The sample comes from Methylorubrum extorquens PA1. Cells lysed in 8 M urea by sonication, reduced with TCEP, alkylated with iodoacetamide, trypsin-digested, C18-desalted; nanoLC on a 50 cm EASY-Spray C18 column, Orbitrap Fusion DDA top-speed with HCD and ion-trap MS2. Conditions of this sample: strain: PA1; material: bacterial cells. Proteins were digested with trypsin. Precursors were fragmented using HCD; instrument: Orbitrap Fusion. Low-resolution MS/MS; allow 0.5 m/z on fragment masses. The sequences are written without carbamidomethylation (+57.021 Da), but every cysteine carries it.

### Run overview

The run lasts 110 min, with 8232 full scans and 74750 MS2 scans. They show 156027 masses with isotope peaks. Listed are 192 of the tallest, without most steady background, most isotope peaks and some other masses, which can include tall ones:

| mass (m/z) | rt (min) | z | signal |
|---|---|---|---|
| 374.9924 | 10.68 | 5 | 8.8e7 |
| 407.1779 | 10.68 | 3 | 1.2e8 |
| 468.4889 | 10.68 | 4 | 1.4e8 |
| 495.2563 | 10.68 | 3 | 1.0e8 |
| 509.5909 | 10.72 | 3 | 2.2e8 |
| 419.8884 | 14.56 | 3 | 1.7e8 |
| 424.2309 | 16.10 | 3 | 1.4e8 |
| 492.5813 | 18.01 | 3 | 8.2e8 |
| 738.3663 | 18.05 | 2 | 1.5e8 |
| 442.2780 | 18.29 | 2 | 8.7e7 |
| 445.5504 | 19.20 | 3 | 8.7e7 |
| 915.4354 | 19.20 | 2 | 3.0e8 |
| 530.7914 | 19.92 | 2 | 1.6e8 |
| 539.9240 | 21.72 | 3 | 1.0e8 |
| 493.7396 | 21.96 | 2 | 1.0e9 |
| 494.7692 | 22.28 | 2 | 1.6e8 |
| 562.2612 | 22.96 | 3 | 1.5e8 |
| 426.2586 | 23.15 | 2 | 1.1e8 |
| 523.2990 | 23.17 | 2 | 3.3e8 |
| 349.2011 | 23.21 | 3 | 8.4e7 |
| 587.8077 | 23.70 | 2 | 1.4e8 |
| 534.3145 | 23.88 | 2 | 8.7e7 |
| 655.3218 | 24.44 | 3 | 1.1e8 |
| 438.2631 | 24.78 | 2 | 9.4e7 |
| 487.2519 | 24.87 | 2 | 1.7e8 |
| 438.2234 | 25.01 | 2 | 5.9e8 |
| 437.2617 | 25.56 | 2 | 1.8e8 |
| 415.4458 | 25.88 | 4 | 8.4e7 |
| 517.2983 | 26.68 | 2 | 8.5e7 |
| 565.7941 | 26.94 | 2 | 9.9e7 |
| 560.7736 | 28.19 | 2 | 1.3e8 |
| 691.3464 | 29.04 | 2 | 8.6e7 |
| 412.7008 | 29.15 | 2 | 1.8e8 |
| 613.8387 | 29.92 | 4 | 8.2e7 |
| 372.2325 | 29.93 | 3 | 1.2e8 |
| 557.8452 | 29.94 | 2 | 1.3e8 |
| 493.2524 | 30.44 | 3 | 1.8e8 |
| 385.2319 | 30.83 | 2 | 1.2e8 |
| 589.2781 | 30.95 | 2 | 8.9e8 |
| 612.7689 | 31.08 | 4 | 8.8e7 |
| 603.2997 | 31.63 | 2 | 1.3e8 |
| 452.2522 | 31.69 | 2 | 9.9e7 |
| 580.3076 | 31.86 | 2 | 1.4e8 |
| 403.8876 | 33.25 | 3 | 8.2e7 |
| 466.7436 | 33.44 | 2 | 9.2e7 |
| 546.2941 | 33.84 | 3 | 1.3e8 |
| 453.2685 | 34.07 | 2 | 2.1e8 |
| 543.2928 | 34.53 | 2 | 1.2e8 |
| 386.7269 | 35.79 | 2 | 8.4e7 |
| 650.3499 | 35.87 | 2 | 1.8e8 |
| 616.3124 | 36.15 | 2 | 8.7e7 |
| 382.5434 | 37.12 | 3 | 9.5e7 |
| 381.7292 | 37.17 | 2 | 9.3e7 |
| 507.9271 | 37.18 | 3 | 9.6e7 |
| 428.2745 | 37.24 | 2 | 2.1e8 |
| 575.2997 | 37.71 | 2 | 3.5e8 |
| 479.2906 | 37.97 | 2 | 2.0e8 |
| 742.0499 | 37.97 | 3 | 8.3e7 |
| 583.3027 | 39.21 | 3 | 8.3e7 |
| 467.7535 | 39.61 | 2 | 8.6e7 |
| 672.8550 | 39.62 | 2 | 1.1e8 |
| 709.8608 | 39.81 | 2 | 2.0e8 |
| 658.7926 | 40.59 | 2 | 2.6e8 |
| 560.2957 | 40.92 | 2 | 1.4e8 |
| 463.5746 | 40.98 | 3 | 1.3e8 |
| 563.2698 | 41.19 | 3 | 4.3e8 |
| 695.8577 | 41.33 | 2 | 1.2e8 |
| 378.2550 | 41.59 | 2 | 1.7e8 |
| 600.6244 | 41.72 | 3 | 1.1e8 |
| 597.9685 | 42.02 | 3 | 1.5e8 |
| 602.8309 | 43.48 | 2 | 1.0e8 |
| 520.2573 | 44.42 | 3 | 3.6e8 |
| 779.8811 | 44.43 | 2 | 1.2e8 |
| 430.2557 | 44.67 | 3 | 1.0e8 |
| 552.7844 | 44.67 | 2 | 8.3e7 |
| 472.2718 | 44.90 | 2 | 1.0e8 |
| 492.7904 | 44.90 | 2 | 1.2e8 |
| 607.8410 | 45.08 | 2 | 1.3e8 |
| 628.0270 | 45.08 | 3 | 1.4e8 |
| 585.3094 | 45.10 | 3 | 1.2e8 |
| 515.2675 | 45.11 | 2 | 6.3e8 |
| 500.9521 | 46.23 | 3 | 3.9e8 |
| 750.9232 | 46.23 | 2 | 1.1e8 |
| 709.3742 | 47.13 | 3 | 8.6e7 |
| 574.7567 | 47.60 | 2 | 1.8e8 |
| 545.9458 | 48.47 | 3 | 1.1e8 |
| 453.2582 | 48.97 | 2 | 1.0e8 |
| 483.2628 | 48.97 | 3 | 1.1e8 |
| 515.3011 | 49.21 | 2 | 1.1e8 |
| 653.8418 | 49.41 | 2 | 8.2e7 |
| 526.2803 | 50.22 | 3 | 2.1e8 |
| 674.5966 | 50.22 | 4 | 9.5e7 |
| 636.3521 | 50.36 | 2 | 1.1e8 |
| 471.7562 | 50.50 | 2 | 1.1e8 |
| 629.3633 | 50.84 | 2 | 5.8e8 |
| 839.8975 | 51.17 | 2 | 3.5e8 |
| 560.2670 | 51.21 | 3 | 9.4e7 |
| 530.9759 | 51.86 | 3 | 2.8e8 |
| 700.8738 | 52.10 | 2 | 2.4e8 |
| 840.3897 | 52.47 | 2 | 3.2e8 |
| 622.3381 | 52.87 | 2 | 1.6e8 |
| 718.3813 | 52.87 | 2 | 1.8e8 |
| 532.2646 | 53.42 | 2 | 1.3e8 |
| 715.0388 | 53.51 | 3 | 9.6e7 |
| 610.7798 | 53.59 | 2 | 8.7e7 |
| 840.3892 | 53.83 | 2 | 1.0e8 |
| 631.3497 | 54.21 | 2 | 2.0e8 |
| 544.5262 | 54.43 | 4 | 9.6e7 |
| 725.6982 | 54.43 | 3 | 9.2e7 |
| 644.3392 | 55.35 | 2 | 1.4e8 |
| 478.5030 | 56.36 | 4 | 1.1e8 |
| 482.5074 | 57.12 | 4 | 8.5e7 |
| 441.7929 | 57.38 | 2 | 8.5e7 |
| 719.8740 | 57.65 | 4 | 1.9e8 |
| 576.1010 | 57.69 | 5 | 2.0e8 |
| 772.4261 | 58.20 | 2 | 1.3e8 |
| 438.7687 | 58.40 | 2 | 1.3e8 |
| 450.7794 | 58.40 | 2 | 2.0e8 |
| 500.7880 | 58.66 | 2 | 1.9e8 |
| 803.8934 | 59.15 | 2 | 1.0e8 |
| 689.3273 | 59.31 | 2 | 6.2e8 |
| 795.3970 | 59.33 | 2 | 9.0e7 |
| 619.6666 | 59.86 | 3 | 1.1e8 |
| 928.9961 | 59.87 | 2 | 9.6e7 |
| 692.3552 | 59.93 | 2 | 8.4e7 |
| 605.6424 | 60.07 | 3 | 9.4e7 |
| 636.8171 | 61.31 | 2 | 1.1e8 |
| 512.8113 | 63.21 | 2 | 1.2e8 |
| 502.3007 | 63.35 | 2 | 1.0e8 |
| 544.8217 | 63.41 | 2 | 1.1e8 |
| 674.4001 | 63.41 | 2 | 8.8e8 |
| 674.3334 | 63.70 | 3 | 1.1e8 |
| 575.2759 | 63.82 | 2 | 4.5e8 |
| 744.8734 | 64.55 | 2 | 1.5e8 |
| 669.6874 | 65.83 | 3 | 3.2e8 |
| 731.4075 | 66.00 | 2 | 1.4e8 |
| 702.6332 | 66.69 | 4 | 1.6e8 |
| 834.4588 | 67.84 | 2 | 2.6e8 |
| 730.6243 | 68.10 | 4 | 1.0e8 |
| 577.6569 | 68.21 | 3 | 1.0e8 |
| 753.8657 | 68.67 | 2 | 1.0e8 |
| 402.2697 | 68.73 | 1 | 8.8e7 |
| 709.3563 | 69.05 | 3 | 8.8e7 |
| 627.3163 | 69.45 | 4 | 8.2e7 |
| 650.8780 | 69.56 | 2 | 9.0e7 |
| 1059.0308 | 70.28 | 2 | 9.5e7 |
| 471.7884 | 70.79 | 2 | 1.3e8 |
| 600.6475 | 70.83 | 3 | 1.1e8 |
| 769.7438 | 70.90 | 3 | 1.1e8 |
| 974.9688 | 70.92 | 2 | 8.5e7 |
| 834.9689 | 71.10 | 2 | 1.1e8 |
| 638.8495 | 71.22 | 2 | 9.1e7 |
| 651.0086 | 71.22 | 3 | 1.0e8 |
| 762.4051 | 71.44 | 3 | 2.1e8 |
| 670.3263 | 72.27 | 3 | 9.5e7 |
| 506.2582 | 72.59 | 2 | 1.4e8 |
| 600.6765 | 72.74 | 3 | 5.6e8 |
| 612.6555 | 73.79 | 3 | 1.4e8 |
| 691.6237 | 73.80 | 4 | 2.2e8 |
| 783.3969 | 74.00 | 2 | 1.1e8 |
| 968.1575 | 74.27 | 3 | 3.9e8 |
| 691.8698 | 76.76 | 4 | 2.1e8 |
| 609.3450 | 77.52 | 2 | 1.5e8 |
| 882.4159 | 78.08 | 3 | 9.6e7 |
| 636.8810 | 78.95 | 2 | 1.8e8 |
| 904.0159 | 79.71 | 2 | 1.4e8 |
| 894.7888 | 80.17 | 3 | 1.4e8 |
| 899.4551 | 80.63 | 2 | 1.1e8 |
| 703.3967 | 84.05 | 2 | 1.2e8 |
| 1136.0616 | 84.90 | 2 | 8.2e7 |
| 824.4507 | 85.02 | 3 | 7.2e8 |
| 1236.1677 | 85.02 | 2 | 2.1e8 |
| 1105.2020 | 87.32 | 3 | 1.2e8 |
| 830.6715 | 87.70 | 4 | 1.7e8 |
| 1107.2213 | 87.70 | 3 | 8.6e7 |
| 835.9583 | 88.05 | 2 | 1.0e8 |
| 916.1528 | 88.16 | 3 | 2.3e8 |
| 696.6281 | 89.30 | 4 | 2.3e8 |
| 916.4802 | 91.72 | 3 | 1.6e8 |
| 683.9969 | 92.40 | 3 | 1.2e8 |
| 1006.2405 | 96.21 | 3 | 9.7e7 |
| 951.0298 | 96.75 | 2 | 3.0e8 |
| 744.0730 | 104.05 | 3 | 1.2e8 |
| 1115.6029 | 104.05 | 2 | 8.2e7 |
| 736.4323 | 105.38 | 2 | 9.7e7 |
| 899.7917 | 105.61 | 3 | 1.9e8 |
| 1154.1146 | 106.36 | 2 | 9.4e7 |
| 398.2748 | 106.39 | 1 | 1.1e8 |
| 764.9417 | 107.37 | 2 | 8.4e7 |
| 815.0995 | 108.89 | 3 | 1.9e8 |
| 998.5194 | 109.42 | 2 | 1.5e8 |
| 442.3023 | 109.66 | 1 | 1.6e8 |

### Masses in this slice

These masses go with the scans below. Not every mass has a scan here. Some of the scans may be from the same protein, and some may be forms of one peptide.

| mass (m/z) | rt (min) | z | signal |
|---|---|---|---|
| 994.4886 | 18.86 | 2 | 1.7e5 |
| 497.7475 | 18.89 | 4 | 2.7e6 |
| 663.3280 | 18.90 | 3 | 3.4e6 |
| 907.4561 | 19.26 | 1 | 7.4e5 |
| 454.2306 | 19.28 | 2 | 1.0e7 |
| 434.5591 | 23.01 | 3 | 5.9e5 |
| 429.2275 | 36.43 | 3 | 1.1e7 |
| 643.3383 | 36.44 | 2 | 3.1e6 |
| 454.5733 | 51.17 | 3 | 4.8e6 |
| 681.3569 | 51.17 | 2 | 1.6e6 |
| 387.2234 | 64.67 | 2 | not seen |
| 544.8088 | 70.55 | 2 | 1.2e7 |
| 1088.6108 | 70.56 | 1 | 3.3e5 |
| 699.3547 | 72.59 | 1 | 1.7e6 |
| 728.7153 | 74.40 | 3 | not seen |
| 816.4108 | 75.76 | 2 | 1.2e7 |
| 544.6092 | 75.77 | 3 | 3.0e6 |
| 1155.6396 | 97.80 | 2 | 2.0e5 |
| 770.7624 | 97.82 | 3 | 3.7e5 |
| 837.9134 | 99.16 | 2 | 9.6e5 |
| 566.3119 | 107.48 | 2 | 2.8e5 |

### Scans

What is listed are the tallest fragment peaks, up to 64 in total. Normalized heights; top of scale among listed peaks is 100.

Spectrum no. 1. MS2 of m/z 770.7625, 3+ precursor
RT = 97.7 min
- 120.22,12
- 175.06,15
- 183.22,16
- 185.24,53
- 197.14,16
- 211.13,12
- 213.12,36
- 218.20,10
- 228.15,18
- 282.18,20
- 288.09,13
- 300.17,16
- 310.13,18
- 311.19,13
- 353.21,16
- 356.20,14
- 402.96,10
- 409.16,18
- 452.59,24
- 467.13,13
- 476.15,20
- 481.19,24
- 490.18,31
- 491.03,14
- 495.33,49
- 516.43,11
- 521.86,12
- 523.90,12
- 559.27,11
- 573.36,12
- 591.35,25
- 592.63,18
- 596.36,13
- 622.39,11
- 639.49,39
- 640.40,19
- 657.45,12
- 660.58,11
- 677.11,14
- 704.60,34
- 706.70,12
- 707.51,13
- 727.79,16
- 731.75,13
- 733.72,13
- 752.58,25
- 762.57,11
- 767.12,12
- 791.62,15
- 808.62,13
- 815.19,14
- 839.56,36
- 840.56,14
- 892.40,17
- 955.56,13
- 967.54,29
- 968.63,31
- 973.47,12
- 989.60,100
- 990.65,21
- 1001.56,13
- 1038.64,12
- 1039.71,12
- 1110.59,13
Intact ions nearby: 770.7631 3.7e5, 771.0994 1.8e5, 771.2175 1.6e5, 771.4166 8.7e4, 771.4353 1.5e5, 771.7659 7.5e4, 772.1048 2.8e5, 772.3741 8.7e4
Possible identities:
1. VLSVFSTVASPIAAGASIYTVTR: fairly confident
From: a variant or close relative of Polysaccharide export protein (KEC54_19015, A0AAX3WAX0, Methylorubrum extorquens)
Fragment matches: imm(F) 120.22 | y(1) 175.06 | a(2) 185.24 | b(2) 213.12 | b(3)-18 282.18 | b(3) 300.17 | y(4) 476.15 | b(12)-18(2+) 592.63 | y(5)-17 622.39 | y(5) 639.49 | y(5) isotope 640.40 | y(13)(2+) 660.58 | y(6) 752.58 | y(7) or y(17)(2+) 839.56 | y(9) 967.54 | b(20)(2+) 968.63 | y(10) 1038.64

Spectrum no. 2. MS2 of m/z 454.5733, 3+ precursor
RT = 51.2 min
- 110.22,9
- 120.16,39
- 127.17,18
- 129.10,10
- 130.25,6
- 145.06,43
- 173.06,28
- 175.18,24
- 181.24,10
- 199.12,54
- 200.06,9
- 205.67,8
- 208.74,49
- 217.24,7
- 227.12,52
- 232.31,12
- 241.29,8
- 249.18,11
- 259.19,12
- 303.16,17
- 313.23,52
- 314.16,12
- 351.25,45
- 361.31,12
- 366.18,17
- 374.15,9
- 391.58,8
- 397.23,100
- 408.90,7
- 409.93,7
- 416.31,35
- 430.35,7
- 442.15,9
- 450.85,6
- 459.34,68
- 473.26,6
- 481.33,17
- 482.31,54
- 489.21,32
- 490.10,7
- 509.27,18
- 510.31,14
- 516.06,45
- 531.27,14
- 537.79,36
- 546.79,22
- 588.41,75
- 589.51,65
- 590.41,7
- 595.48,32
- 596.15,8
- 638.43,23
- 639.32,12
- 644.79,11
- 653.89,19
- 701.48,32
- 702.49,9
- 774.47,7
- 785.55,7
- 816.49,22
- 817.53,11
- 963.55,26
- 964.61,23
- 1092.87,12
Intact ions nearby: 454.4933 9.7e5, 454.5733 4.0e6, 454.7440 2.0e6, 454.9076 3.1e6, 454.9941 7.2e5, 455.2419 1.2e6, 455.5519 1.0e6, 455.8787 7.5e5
Possible identities:
1. ATPEFDLGDIKR: confident
From: Ribosome-recycling factor (frr, A9W4H6, Methylorubrum extorquens)
Fragment matches: imm(F) 120.16 | a(2) 145.06 | b(2) 173.06 | y(1) 175.18 | y(3)(2+) 208.74 | y(2) 303.16 | y(6)(2+) 351.25 | y(10)(3+) 397.23 | y(7)(2+) 408.90 | y(3) 416.31 | y(8)-18(2+) 473.26 | y(8)(2+) 482.31 | y(4) 531.27 | y(9)(2+) 546.79 | y(5) 588.41 | y(10)(2+) 595.48 | y(6) 701.48 | y(6) isotope 702.49 | b(7) 774.47 | y(7) 816.49 | y(7) isotope 817.53 | y(8) 963.55

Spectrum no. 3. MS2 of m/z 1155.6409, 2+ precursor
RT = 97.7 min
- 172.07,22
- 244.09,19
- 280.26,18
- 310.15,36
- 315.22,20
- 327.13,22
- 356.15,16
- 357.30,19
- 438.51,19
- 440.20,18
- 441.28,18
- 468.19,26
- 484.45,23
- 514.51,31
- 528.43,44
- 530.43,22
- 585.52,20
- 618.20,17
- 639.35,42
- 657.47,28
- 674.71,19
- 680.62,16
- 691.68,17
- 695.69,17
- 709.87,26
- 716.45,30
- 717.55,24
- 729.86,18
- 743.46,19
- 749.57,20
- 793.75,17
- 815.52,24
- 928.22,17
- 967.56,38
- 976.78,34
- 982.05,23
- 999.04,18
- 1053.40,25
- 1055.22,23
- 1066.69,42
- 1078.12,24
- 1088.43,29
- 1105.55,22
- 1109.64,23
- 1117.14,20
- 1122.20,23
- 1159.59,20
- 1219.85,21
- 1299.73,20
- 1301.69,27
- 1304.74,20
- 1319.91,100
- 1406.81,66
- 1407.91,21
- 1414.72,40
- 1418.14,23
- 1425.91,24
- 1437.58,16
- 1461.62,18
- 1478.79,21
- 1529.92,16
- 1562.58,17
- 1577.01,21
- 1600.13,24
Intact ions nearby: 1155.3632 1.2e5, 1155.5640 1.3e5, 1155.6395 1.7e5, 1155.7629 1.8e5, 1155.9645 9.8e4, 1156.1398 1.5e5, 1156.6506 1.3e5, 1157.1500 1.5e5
Possible identities:
1. VLSVFSTVASPIAAGASIYTVTR: fairly confident
From: a variant or close relative of Polysaccharide export protein (KEC54_19015, A0AAX3WAX0, Methylorubrum extorquens)
Fragment matches: y(3)-18 357.30 | b(5)-18 528.43 | y(5) 639.35 | b(7)-18 716.45 | b(8)-18 815.52 | y(9) 967.56 | y(11) 1109.64 | y(13) 1319.91 | y(14) 1406.81 | y(14) isotope 1407.91 | y(16) 1577.01

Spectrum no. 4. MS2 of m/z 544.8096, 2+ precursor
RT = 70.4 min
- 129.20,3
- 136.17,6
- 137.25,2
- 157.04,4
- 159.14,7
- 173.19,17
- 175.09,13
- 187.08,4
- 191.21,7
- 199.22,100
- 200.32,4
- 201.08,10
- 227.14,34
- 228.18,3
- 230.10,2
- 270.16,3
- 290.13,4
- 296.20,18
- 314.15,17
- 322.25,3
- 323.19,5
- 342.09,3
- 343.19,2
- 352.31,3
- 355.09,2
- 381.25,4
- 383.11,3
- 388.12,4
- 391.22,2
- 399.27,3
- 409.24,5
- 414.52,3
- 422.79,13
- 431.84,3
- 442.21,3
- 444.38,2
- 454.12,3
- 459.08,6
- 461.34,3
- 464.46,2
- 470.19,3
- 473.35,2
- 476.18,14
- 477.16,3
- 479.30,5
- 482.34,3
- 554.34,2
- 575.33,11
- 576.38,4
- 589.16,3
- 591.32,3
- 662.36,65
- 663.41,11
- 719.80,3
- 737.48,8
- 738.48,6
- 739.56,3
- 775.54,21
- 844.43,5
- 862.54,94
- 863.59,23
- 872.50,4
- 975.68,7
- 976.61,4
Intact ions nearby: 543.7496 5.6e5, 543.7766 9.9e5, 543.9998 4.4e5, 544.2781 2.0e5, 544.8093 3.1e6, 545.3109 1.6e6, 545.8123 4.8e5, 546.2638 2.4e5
Possible identities:
1. LLSISVWDR: confident
From: Ribosome-recycling factor (frr, A9W4H6, Methylorubrum extorquens)
Fragment matches: y(1)-18 157.04 | imm(W) 159.14 | y(1) 175.09 | a(2) 199.22 | b(2) 227.14 | y(2) 290.13 | b(3)-18 296.20 | b(3) 314.15 | b(4)-18 409.24 | y(7)-18(2+) 422.79 | y(3) 476.18 | y(3) isotope 477.16 | y(4) 575.33 | y(4) isotope 576.38 | y(5) 662.36 | y(5) isotope 663.41 | y(6) 775.54 | y(7)-18 844.43 | y(7) 862.54 | y(7) isotope 863.59 | y(8) 975.68 | y(8) isotope 976.61

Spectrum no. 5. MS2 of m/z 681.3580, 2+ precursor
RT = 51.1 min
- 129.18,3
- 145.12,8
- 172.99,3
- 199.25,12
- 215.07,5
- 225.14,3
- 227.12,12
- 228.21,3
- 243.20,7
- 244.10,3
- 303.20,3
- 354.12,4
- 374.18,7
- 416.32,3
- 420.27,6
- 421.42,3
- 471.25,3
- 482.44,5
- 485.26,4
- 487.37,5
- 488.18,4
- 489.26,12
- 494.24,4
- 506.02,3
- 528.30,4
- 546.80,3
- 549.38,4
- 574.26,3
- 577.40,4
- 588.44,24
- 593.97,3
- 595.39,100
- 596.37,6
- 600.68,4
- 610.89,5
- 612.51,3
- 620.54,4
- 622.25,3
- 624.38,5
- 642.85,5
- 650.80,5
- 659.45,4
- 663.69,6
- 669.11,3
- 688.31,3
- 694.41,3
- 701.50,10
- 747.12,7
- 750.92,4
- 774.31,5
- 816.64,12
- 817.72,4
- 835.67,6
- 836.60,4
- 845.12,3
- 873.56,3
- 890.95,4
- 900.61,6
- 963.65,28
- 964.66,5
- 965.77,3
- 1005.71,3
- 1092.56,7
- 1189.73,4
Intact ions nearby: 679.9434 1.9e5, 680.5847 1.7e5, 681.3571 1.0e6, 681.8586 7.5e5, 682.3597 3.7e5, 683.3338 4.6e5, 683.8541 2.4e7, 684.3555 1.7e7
Same neutral mass as scan 2, at another charge and at about the same time. The peaks in common include that scan's b(7), y(2), y(3), y(5), y(6), y(7), y(8) and y(10)(2+).
Possible identities:
1. ATPEFDLGDIKR: confident
From: Ribosome-recycling factor (frr, A9W4H6, Methylorubrum extorquens)
Fragment matches: a(2) 145.12 | y(2) 303.20 | y(3) 416.32 | b(5)-18 528.30 | y(5) 588.44 | y(10)(2+) 595.39 | y(6) 701.50 | b(7) 774.31 | y(7) 816.64 | y(7) isotope 817.72 | y(8) 963.65 | y(8) isotope 964.66 | y(9) 1092.56 | y(10) 1189.73

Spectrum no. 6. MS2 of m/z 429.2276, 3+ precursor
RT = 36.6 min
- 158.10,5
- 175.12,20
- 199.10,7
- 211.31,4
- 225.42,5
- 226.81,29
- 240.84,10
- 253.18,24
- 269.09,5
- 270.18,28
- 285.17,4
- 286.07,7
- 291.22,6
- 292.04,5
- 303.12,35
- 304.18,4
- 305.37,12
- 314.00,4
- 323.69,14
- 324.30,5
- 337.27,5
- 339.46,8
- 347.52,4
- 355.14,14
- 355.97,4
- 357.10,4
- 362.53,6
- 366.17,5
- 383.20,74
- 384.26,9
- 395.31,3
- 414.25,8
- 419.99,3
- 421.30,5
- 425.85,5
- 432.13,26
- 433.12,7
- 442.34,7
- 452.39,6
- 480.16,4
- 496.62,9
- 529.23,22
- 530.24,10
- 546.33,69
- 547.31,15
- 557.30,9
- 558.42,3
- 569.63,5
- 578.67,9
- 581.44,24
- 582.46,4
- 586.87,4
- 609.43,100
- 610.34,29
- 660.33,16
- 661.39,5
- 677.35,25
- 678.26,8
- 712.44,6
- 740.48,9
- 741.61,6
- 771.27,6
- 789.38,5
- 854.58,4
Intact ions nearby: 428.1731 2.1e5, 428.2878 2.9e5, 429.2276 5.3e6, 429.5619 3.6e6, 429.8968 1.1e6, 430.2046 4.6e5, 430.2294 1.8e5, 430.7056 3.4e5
Possible identities:
1. LRIPEMNEQR: confident
From: Ribosome-recycling factor (frr, A9W4H6, Methylorubrum extorquens)
Fragment matches: y(1)-17 158.10 | y(1) 175.12 | b(4)(2+) 240.84 | b(2)-17 253.18 | b(2) 270.18 | y(2)-18 285.17 | y(2) 303.12 | b(5)(2+) 305.37 | a(3) 355.14 | b(3) 383.20 | b(3) isotope 384.26 | y(3)-18 414.25 | y(3) 432.13 | y(3) isotope 433.12 | y(4)-17 529.23 | y(4)-17 isotope 530.24 | y(4) 546.33 | y(4) isotope 547.31 | y(9)(2+) 586.87 | b(5) 609.43 | b(5) isotope 610.34 | y(5) 677.35 | y(5) isotope 678.26 | b(6) 740.48 | b(6) isotope 741.61 | b(7) 854.58

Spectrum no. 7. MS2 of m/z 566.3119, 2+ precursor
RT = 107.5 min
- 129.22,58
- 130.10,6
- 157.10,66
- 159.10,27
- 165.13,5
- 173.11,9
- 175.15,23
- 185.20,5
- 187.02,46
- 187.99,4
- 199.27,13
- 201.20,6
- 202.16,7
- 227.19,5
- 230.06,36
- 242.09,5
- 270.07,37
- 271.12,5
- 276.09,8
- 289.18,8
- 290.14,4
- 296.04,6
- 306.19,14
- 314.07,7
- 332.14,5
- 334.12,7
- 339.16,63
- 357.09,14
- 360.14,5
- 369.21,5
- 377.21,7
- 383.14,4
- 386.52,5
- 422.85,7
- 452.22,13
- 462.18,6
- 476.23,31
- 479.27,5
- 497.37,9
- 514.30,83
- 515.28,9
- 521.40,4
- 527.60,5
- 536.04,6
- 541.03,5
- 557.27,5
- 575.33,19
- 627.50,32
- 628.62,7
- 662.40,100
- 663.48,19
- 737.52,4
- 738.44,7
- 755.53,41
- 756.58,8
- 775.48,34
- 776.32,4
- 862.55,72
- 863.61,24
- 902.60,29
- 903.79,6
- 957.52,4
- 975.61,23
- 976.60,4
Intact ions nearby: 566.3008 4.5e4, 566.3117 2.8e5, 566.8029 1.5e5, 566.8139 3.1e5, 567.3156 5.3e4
Compared with scan 4, this peptide measures about 43.00 Da heavier. Recurring here: that scan's y(1), y(2), y(3), y(4), y(5), y(6), y(7) and y(8). Moved by the same mass: scan 4's b(2) to 270.07, b(3) to 357.09.
Possible identities:
1. [Carbamyl]-LLSISVWDR: fairly confident
From: Ribosome-recycling factor (frr, A9W4H6, Methylorubrum extorquens)
Fragment matches: a(1) 129.22 | b(1) 157.10 | imm(W) 159.10 | y(1) 175.15 | b(2) 270.07 | y(2) 290.14 | b(3)-18 339.16 | b(3) 357.09 | b(4)-18 452.22 | y(3) 476.23 | y(4) 575.33 | y(5) 662.40 | y(5) isotope 663.48 | y(6) 775.48 | y(6) isotope 776.32 | y(7) 862.55 | y(7) isotope 863.61 | y(8) 975.61 | y(8) isotope 976.60

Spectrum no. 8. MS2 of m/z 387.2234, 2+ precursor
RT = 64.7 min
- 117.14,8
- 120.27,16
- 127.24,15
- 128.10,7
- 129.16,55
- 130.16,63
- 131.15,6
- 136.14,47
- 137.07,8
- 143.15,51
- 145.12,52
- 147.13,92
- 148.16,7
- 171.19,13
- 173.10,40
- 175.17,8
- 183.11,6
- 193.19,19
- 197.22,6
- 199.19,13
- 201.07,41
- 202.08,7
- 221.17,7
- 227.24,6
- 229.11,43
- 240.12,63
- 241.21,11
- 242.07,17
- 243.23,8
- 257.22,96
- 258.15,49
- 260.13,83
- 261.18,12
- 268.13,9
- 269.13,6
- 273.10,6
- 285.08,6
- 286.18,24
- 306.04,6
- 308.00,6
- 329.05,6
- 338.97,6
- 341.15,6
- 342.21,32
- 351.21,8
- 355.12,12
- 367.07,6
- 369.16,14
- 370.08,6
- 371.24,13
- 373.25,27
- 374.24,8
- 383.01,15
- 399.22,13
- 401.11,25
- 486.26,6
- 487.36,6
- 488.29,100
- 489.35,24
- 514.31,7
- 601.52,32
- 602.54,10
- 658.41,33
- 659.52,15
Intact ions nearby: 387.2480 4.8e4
Possible identities:
1. DGLDILK: confident
From: Ribosome-recycling factor (frr, A9W4H6, Methylorubrum extorquens)
Fragment matches: y(1)-18 129.16 | a(2) 145.12 | y(1) 147.13 | b(2) 173.10 | y(2) 260.13 | b(3)-18 268.13 | b(3) 286.18 | y(3) 373.25 | y(3) isotope 374.24 | b(4) 401.11 | a(5) 486.26 | y(4) 488.29 | y(4) isotope 489.35 | b(5) 514.31 | y(5) 601.52 | y(5) isotope 602.54 | y(6) 658.41 | y(6) isotope 659.52

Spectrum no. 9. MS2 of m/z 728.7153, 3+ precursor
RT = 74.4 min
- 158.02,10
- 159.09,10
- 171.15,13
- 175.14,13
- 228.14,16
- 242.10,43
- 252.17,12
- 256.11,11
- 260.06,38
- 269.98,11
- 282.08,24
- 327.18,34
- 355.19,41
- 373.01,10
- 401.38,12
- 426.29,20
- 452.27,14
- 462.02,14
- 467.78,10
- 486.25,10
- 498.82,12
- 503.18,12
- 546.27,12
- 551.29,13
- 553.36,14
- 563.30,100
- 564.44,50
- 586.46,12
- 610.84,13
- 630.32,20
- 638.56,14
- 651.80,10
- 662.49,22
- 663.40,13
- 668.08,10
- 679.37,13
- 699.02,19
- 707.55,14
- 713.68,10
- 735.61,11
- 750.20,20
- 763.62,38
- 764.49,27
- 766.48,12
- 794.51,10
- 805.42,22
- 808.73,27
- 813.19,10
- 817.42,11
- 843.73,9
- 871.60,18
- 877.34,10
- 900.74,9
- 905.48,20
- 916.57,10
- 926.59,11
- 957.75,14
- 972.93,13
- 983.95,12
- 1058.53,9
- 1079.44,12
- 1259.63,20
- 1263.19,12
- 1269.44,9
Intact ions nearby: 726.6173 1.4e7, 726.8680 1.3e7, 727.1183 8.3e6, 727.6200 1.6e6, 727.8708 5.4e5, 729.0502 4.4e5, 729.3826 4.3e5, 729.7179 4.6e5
Possible identities:
1. SATIPEQVVGPDGGITVPYAGR: fairly confident
From: a variant or close relative of Polysaccharide export protein (KEC54_19015, A0AAX3WAX0, Methylorubrum extorquens)
Fragment matches: y(1)-17 158.02 | b(2) 159.09 | y(1) 175.14 | b(3)-18 242.10 | b(3) 260.06 | b(4)-18 355.19 | b(5)-18 452.27 | y(5)-17 546.27 | y(11)(2+) 553.36 | y(5) 563.30 | y(5) isotope 564.44 | y(13)(2+) 630.32 | y(6) 662.49 | y(7) 763.62 | y(9)-17 916.57 | b(11) 1079.44 | y(13) 1259.63

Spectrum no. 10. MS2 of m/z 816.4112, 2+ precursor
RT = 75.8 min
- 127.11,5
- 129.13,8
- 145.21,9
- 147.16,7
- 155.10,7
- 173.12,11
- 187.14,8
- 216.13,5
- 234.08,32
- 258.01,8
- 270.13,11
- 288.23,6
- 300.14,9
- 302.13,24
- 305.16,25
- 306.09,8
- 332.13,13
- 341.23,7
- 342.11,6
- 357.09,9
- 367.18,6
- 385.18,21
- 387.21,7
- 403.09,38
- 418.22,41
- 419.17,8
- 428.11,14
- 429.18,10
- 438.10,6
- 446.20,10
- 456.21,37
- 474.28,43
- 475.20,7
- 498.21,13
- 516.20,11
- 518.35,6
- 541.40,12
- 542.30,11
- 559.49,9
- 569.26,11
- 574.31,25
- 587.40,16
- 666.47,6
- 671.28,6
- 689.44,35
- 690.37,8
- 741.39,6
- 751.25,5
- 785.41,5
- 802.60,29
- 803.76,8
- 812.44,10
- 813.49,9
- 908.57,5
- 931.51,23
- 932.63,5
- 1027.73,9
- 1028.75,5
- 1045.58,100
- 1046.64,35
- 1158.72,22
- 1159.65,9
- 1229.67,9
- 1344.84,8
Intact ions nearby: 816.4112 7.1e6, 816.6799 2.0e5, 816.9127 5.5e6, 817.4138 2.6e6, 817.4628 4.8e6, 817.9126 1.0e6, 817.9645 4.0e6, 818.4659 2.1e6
Possible identities:
1. ATDDAINEIDGVLASK: confident
From: Ribosome-recycling factor (frr, A9W4H6, Methylorubrum extorquens)
Fragment matches: y(1)-18 129.13 | a(2) 145.21 | y(1) 147.16 | b(2)-18 155.10 | b(2) 173.12 | y(2)-18 216.13 | y(2) 234.08 | b(3)-18 270.13 | y(3) 305.16 | b(4)-18 385.18 | b(4) 403.09 | y(4) 418.22 | y(4) isotope 419.17 | a(5) 446.20 | b(5)-18 456.21 | b(5) 474.28 | b(5) isotope 475.20 | a(6) 559.49 | b(6)-18 569.26 | y(6) 574.31 | b(6) 587.40 | y(7)-18 671.28 | y(7) 689.44 | y(7) isotope 690.37 | y(8)-17 785.41 | y(8) 802.60 | y(8) isotope 803.76 | b(8)-18 812.44 | y(9) 931.51 | y(9) isotope 932.63 | y(10) 1045.58 | y(10) isotope 1046.64 | y(11) 1158.72 | y(11) isotope 1159.65 | y(12) 1229.67 | y(13) 1344.84

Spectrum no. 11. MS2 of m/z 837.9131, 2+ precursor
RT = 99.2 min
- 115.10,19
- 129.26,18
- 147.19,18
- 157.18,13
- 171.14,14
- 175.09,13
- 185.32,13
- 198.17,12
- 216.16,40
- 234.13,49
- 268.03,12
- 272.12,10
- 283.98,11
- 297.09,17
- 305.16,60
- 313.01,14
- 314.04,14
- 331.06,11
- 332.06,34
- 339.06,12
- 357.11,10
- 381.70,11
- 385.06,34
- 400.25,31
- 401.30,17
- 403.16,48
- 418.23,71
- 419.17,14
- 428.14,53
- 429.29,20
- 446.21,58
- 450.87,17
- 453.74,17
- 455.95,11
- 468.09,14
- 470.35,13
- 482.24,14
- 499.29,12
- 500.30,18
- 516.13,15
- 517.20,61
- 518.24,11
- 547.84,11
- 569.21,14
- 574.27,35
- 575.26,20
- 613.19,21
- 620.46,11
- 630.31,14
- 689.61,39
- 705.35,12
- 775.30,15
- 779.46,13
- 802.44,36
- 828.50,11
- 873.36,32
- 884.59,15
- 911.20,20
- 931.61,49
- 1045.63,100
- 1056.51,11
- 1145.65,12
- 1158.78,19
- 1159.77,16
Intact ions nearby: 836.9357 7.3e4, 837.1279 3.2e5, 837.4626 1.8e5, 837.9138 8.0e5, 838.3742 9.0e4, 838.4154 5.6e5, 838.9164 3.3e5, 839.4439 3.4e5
Relative to scan 10, this peptide measures about 43.00 Da heavier. Recurring here: scan 10's y(3), y(4), y(6), y(7), y(8), y(9), y(10) and y(11). Moved by the same mass: scan 10's b(2) to 216.16, b(4) to 446.21, b(5) to 517.20, b(6) to 630.31.
Possible identities:
1. [Carbamyl]-ATDDAINEIDGVLASK: leaning
From: Ribosome-recycling factor (frr, A9W4H6, Methylorubrum extorquens), if the peptide is right
Fragment matches: b(1) 115.10 | y(1)-18 129.26 | y(1) 147.19 | b(2)-18 198.17 | b(2) 216.16 | y(2) 234.13 | y(3) 305.16 | b(3) 331.06 | y(4) 418.23 | y(4) isotope 419.17 | b(4)-18 428.14 | b(4)-18 isotope 429.29 | b(4) 446.21 | b(5)-18 or y(5)-18 499.29 | y(5)-17 or b(5)-17 500.30 | b(5) 517.20 | b(5) isotope 518.24 | y(6) 574.27 | b(6) 630.31 | y(7) 689.61 | y(8) 802.44 | b(8) 873.36 | y(9) 931.61 | y(10) 1045.63 | y(11) 1158.78 | y(11) isotope 1159.77

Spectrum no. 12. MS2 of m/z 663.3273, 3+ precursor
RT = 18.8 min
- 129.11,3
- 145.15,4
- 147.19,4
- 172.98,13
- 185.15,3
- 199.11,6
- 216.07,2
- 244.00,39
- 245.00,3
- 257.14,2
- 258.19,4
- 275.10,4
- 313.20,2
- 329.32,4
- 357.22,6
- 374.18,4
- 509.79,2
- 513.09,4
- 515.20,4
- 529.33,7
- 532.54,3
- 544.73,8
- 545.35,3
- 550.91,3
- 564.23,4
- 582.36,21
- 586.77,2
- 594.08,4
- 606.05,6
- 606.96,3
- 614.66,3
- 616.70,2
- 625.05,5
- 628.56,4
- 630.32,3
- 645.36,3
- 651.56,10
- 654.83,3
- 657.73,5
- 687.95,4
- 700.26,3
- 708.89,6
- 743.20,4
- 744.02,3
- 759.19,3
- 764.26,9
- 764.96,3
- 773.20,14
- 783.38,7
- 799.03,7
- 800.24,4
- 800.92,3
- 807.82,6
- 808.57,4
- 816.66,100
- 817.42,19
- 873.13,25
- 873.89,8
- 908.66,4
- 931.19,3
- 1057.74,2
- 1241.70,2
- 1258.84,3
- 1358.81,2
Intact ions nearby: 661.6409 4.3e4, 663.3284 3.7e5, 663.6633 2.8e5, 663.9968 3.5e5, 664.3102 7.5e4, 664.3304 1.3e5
Possible identities:
1. DGAISQDDEKRQAAEVQK: confident
From: Ribosome-recycling factor (frr, A9W4H6, Methylorubrum extorquens)
Fragment matches: y(1) 147.19 | b(2) 172.98 | a(3) 216.07 | b(3) 244.00 | y(2)-18 257.14 | y(2) 275.10 | y(3) 374.18 | y(9)(2+) 529.33 | y(15)(3+) 582.36 | y(6) 645.36 | y(11)(2+) 651.56 | y(12)(2+) 708.89 | y(13)-18(2+) or y(13)-17(2+) 764.26 | y(7) or y(13)(2+) 773.20 | y(14)(2+) 816.66 | y(15)(2+) 873.13 | y(16)(2+) 908.66 | b(9) 931.19 | y(9) 1057.74

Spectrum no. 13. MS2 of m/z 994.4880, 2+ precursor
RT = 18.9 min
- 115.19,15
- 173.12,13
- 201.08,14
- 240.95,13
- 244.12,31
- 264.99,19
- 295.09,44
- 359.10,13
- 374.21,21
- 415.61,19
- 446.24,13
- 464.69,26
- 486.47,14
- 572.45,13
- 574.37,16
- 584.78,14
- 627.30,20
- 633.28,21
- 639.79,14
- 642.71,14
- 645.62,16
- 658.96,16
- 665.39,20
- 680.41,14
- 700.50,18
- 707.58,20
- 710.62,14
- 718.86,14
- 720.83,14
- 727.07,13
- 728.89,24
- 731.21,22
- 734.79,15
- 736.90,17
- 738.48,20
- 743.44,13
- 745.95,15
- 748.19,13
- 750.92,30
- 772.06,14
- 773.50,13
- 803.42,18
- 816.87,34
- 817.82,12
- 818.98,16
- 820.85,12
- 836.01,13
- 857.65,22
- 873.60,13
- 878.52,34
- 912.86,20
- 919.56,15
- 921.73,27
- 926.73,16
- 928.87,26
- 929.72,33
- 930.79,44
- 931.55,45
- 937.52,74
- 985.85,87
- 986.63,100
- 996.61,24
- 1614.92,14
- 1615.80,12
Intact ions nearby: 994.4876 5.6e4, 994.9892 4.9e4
Same neutral mass as scan 12, in a different charge state and at about the same time. The peaks in common include that scan's b(2), b(3), b(9), y(3), y(6) and y(14)(2+).
Possible identities:
1. DGAISQDDEKRQAAEVQK: confident
From: Ribosome-recycling factor (frr, A9W4H6, Methylorubrum extorquens)
Fragment matches: b(2) 173.12 | b(3) 244.12 | y(3) 374.21 | b(6) 572.45 | y(5) 574.37 | y(6) 645.62 | b(14)(2+) 743.44 | y(7) 773.50 | y(14)(2+) 816.87 | b(16)(2+) 857.65 | b(17)(2+) 921.73 | y(8) 929.72 | b(9) 931.55 | prec-18(2+) 985.85 | b(15) or y(14)-17 1614.92

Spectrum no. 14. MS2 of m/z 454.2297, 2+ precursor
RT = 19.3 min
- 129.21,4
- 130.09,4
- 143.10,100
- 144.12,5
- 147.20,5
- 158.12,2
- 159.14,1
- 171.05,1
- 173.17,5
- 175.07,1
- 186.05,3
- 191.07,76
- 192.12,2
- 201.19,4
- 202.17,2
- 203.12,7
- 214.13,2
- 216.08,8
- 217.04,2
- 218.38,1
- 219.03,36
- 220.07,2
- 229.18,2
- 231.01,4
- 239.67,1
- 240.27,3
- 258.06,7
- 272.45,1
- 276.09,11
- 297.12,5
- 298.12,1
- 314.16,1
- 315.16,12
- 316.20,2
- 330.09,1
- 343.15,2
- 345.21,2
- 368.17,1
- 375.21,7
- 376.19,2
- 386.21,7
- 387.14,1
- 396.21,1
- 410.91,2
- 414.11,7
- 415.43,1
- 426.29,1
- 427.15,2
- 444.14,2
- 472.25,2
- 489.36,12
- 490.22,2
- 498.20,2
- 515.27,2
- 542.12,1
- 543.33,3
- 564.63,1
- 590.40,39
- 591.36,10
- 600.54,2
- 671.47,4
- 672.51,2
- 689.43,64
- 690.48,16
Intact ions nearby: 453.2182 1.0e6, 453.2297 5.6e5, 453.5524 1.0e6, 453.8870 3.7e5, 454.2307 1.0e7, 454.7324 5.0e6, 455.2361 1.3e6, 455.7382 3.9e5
Possible identities:
1. SMVTNVEK: confident
From: Ribosome-recycling factor (frr, A9W4H6, Methylorubrum extorquens)
Fragment matches: y(1)-18 129.21 | y(1) 147.20 | a(2) 191.07 | b(2)-18 201.19 | b(2) 219.03 | y(2) 276.09 | y(3) 375.21 | y(3) isotope 376.19 | y(4)-17 472.25 | y(4) 489.36 | y(4) isotope 490.22 | y(5) 590.40 | y(5) isotope 591.36 | y(6)-18 671.47 | y(6)-18 isotope 672.51 | y(6) 689.43 | y(6) isotope 690.48

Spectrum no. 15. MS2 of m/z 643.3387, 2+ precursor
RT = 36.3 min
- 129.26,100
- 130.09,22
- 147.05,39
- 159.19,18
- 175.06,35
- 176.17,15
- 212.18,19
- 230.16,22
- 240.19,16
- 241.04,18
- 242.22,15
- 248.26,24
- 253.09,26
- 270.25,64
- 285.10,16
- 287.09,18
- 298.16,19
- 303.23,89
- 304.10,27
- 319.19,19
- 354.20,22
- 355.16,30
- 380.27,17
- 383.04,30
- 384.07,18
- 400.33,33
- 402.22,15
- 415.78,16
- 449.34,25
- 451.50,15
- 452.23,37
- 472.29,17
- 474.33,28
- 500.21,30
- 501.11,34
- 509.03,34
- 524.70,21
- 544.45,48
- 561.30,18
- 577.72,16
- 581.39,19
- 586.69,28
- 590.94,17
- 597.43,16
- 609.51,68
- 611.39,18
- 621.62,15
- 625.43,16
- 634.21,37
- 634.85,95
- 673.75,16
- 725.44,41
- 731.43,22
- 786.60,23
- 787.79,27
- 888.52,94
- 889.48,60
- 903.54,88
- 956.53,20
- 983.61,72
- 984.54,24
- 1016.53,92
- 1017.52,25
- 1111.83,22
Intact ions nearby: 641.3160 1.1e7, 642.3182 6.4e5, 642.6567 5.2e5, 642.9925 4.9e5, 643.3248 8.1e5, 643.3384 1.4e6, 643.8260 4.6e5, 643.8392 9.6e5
The same neutral mass as scan 6, at another charge and at about the same time. Recurring here: that scan's b(2), b(5), y(1) and y(2).
Possible identities:
1. LRIPEMNEQR: confident
From: Ribosome-recycling factor (frr, A9W4H6, Methylorubrum extorquens)
Fragment matches: y(1) 175.06 | b(2)-17 253.09 | b(2) 270.25 | y(2) 303.23 | a(3) 355.16 | y(7)(2+) 452.23 | y(8)(2+) 509.03 | b(5) 609.51 | prec-18(2+) 634.21 | y(7) 903.54 | b(8) 983.61 | b(8) isotope 984.54 | y(8) 1016.53 | y(8) isotope 1017.52

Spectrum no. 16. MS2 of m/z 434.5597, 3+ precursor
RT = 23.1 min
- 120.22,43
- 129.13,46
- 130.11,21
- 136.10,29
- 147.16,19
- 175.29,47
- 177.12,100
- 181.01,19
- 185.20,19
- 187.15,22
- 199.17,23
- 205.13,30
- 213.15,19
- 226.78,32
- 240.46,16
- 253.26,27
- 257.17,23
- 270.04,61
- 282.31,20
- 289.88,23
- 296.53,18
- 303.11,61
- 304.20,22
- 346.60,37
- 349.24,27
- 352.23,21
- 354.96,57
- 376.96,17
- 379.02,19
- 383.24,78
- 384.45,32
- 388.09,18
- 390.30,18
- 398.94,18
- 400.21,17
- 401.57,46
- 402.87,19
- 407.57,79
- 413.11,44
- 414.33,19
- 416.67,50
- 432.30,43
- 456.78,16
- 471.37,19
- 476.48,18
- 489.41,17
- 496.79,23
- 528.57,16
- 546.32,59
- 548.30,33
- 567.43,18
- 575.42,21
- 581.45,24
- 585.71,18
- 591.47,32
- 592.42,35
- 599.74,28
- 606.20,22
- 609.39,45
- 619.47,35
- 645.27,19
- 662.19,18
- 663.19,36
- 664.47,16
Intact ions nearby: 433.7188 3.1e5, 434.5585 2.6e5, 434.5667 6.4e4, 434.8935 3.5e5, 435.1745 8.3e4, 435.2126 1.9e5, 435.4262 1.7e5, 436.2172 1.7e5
Against scan 15, the neutral mass is about 15.99 Da heavier. The peaks in common include scan 15's b(2), b(5), y(1) and y(2).
Possible identities:
1. LRIPEM[Oxidation]NEQR: confident
From: Ribosome-recycling factor (frr, A9W4H6, Methylorubrum extorquens)
Fragment matches: y(1) 175.29 | b(2) 270.04 | y(2) 303.11 | b(6)(2+) 379.02 | b(3) 383.24 | y(3) 432.30 | y(4) 546.32 | b(5) 609.39

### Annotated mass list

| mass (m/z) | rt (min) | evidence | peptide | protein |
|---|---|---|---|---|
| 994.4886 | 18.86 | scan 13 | DGAISQDDEKRQAAEVQK | frr |
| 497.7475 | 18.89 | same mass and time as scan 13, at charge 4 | DGAISQDDEKRQAAEVQK | frr |
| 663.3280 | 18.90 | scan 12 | DGAISQDDEKRQAAEVQK | frr |
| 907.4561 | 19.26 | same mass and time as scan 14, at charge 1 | SMVTNVEK | frr |
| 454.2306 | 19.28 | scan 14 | SMVTNVEK | frr |
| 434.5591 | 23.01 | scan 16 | LRIPEM[Oxidation]NEQR | frr |
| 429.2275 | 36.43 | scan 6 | LRIPEMNEQR | frr |
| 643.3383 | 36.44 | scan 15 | LRIPEMNEQR | frr |
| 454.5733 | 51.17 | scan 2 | ATPEFDLGDIKR | frr |
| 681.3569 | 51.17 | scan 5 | ATPEFDLGDIKR | frr |
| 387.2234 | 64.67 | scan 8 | DGLDILK | frr |
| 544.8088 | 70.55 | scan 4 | LLSISVWDR | frr |
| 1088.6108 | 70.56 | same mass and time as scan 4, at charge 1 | LLSISVWDR | frr |
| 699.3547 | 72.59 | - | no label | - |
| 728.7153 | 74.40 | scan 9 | SATIPEQVVGPDGGITVPYAGR | a variant or close relative of Polysaccharide export protein (A0AAX3WAX0) |
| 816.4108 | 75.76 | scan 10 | ATDDAINEIDGVLASK | frr |
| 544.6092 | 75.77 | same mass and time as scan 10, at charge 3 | ATDDAINEIDGVLASK | frr |
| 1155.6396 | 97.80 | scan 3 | VLSVFSTVASPIAAGASIYTVTR | a variant or close relative of Polysaccharide export protein (A0AAX3WAX0) |
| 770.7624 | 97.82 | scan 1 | VLSVFSTVASPIAAGASIYTVTR | a variant or close relative of Polysaccharide export protein (A0AAX3WAX0) |
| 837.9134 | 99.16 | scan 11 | [Carbamyl]-ATDDAINEIDGVLASK (uncertain) | frr, if the peptide is right |
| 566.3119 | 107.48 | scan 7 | [Carbamyl]-LLSISVWDR | frr |

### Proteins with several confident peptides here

- Scans 1, 3 and 9: 2 peptides of Polysaccharide export protein (KEC54_19015, A0AAX3WAX0, Methylorubrum extorquens) or of its close relatives.
- Scans 2, 4, 5, 6, 7, 8, 10, 12, 13, 14, 15 and 16: 7 peptides of Ribosome-recycling factor (frr, A9W4H6, Methylorubrum extorquens). These scans cover residues 2-13, 66-82, 102-111, 136-142 and 147-180 of its 187 residues. Scan 11 may belong here too.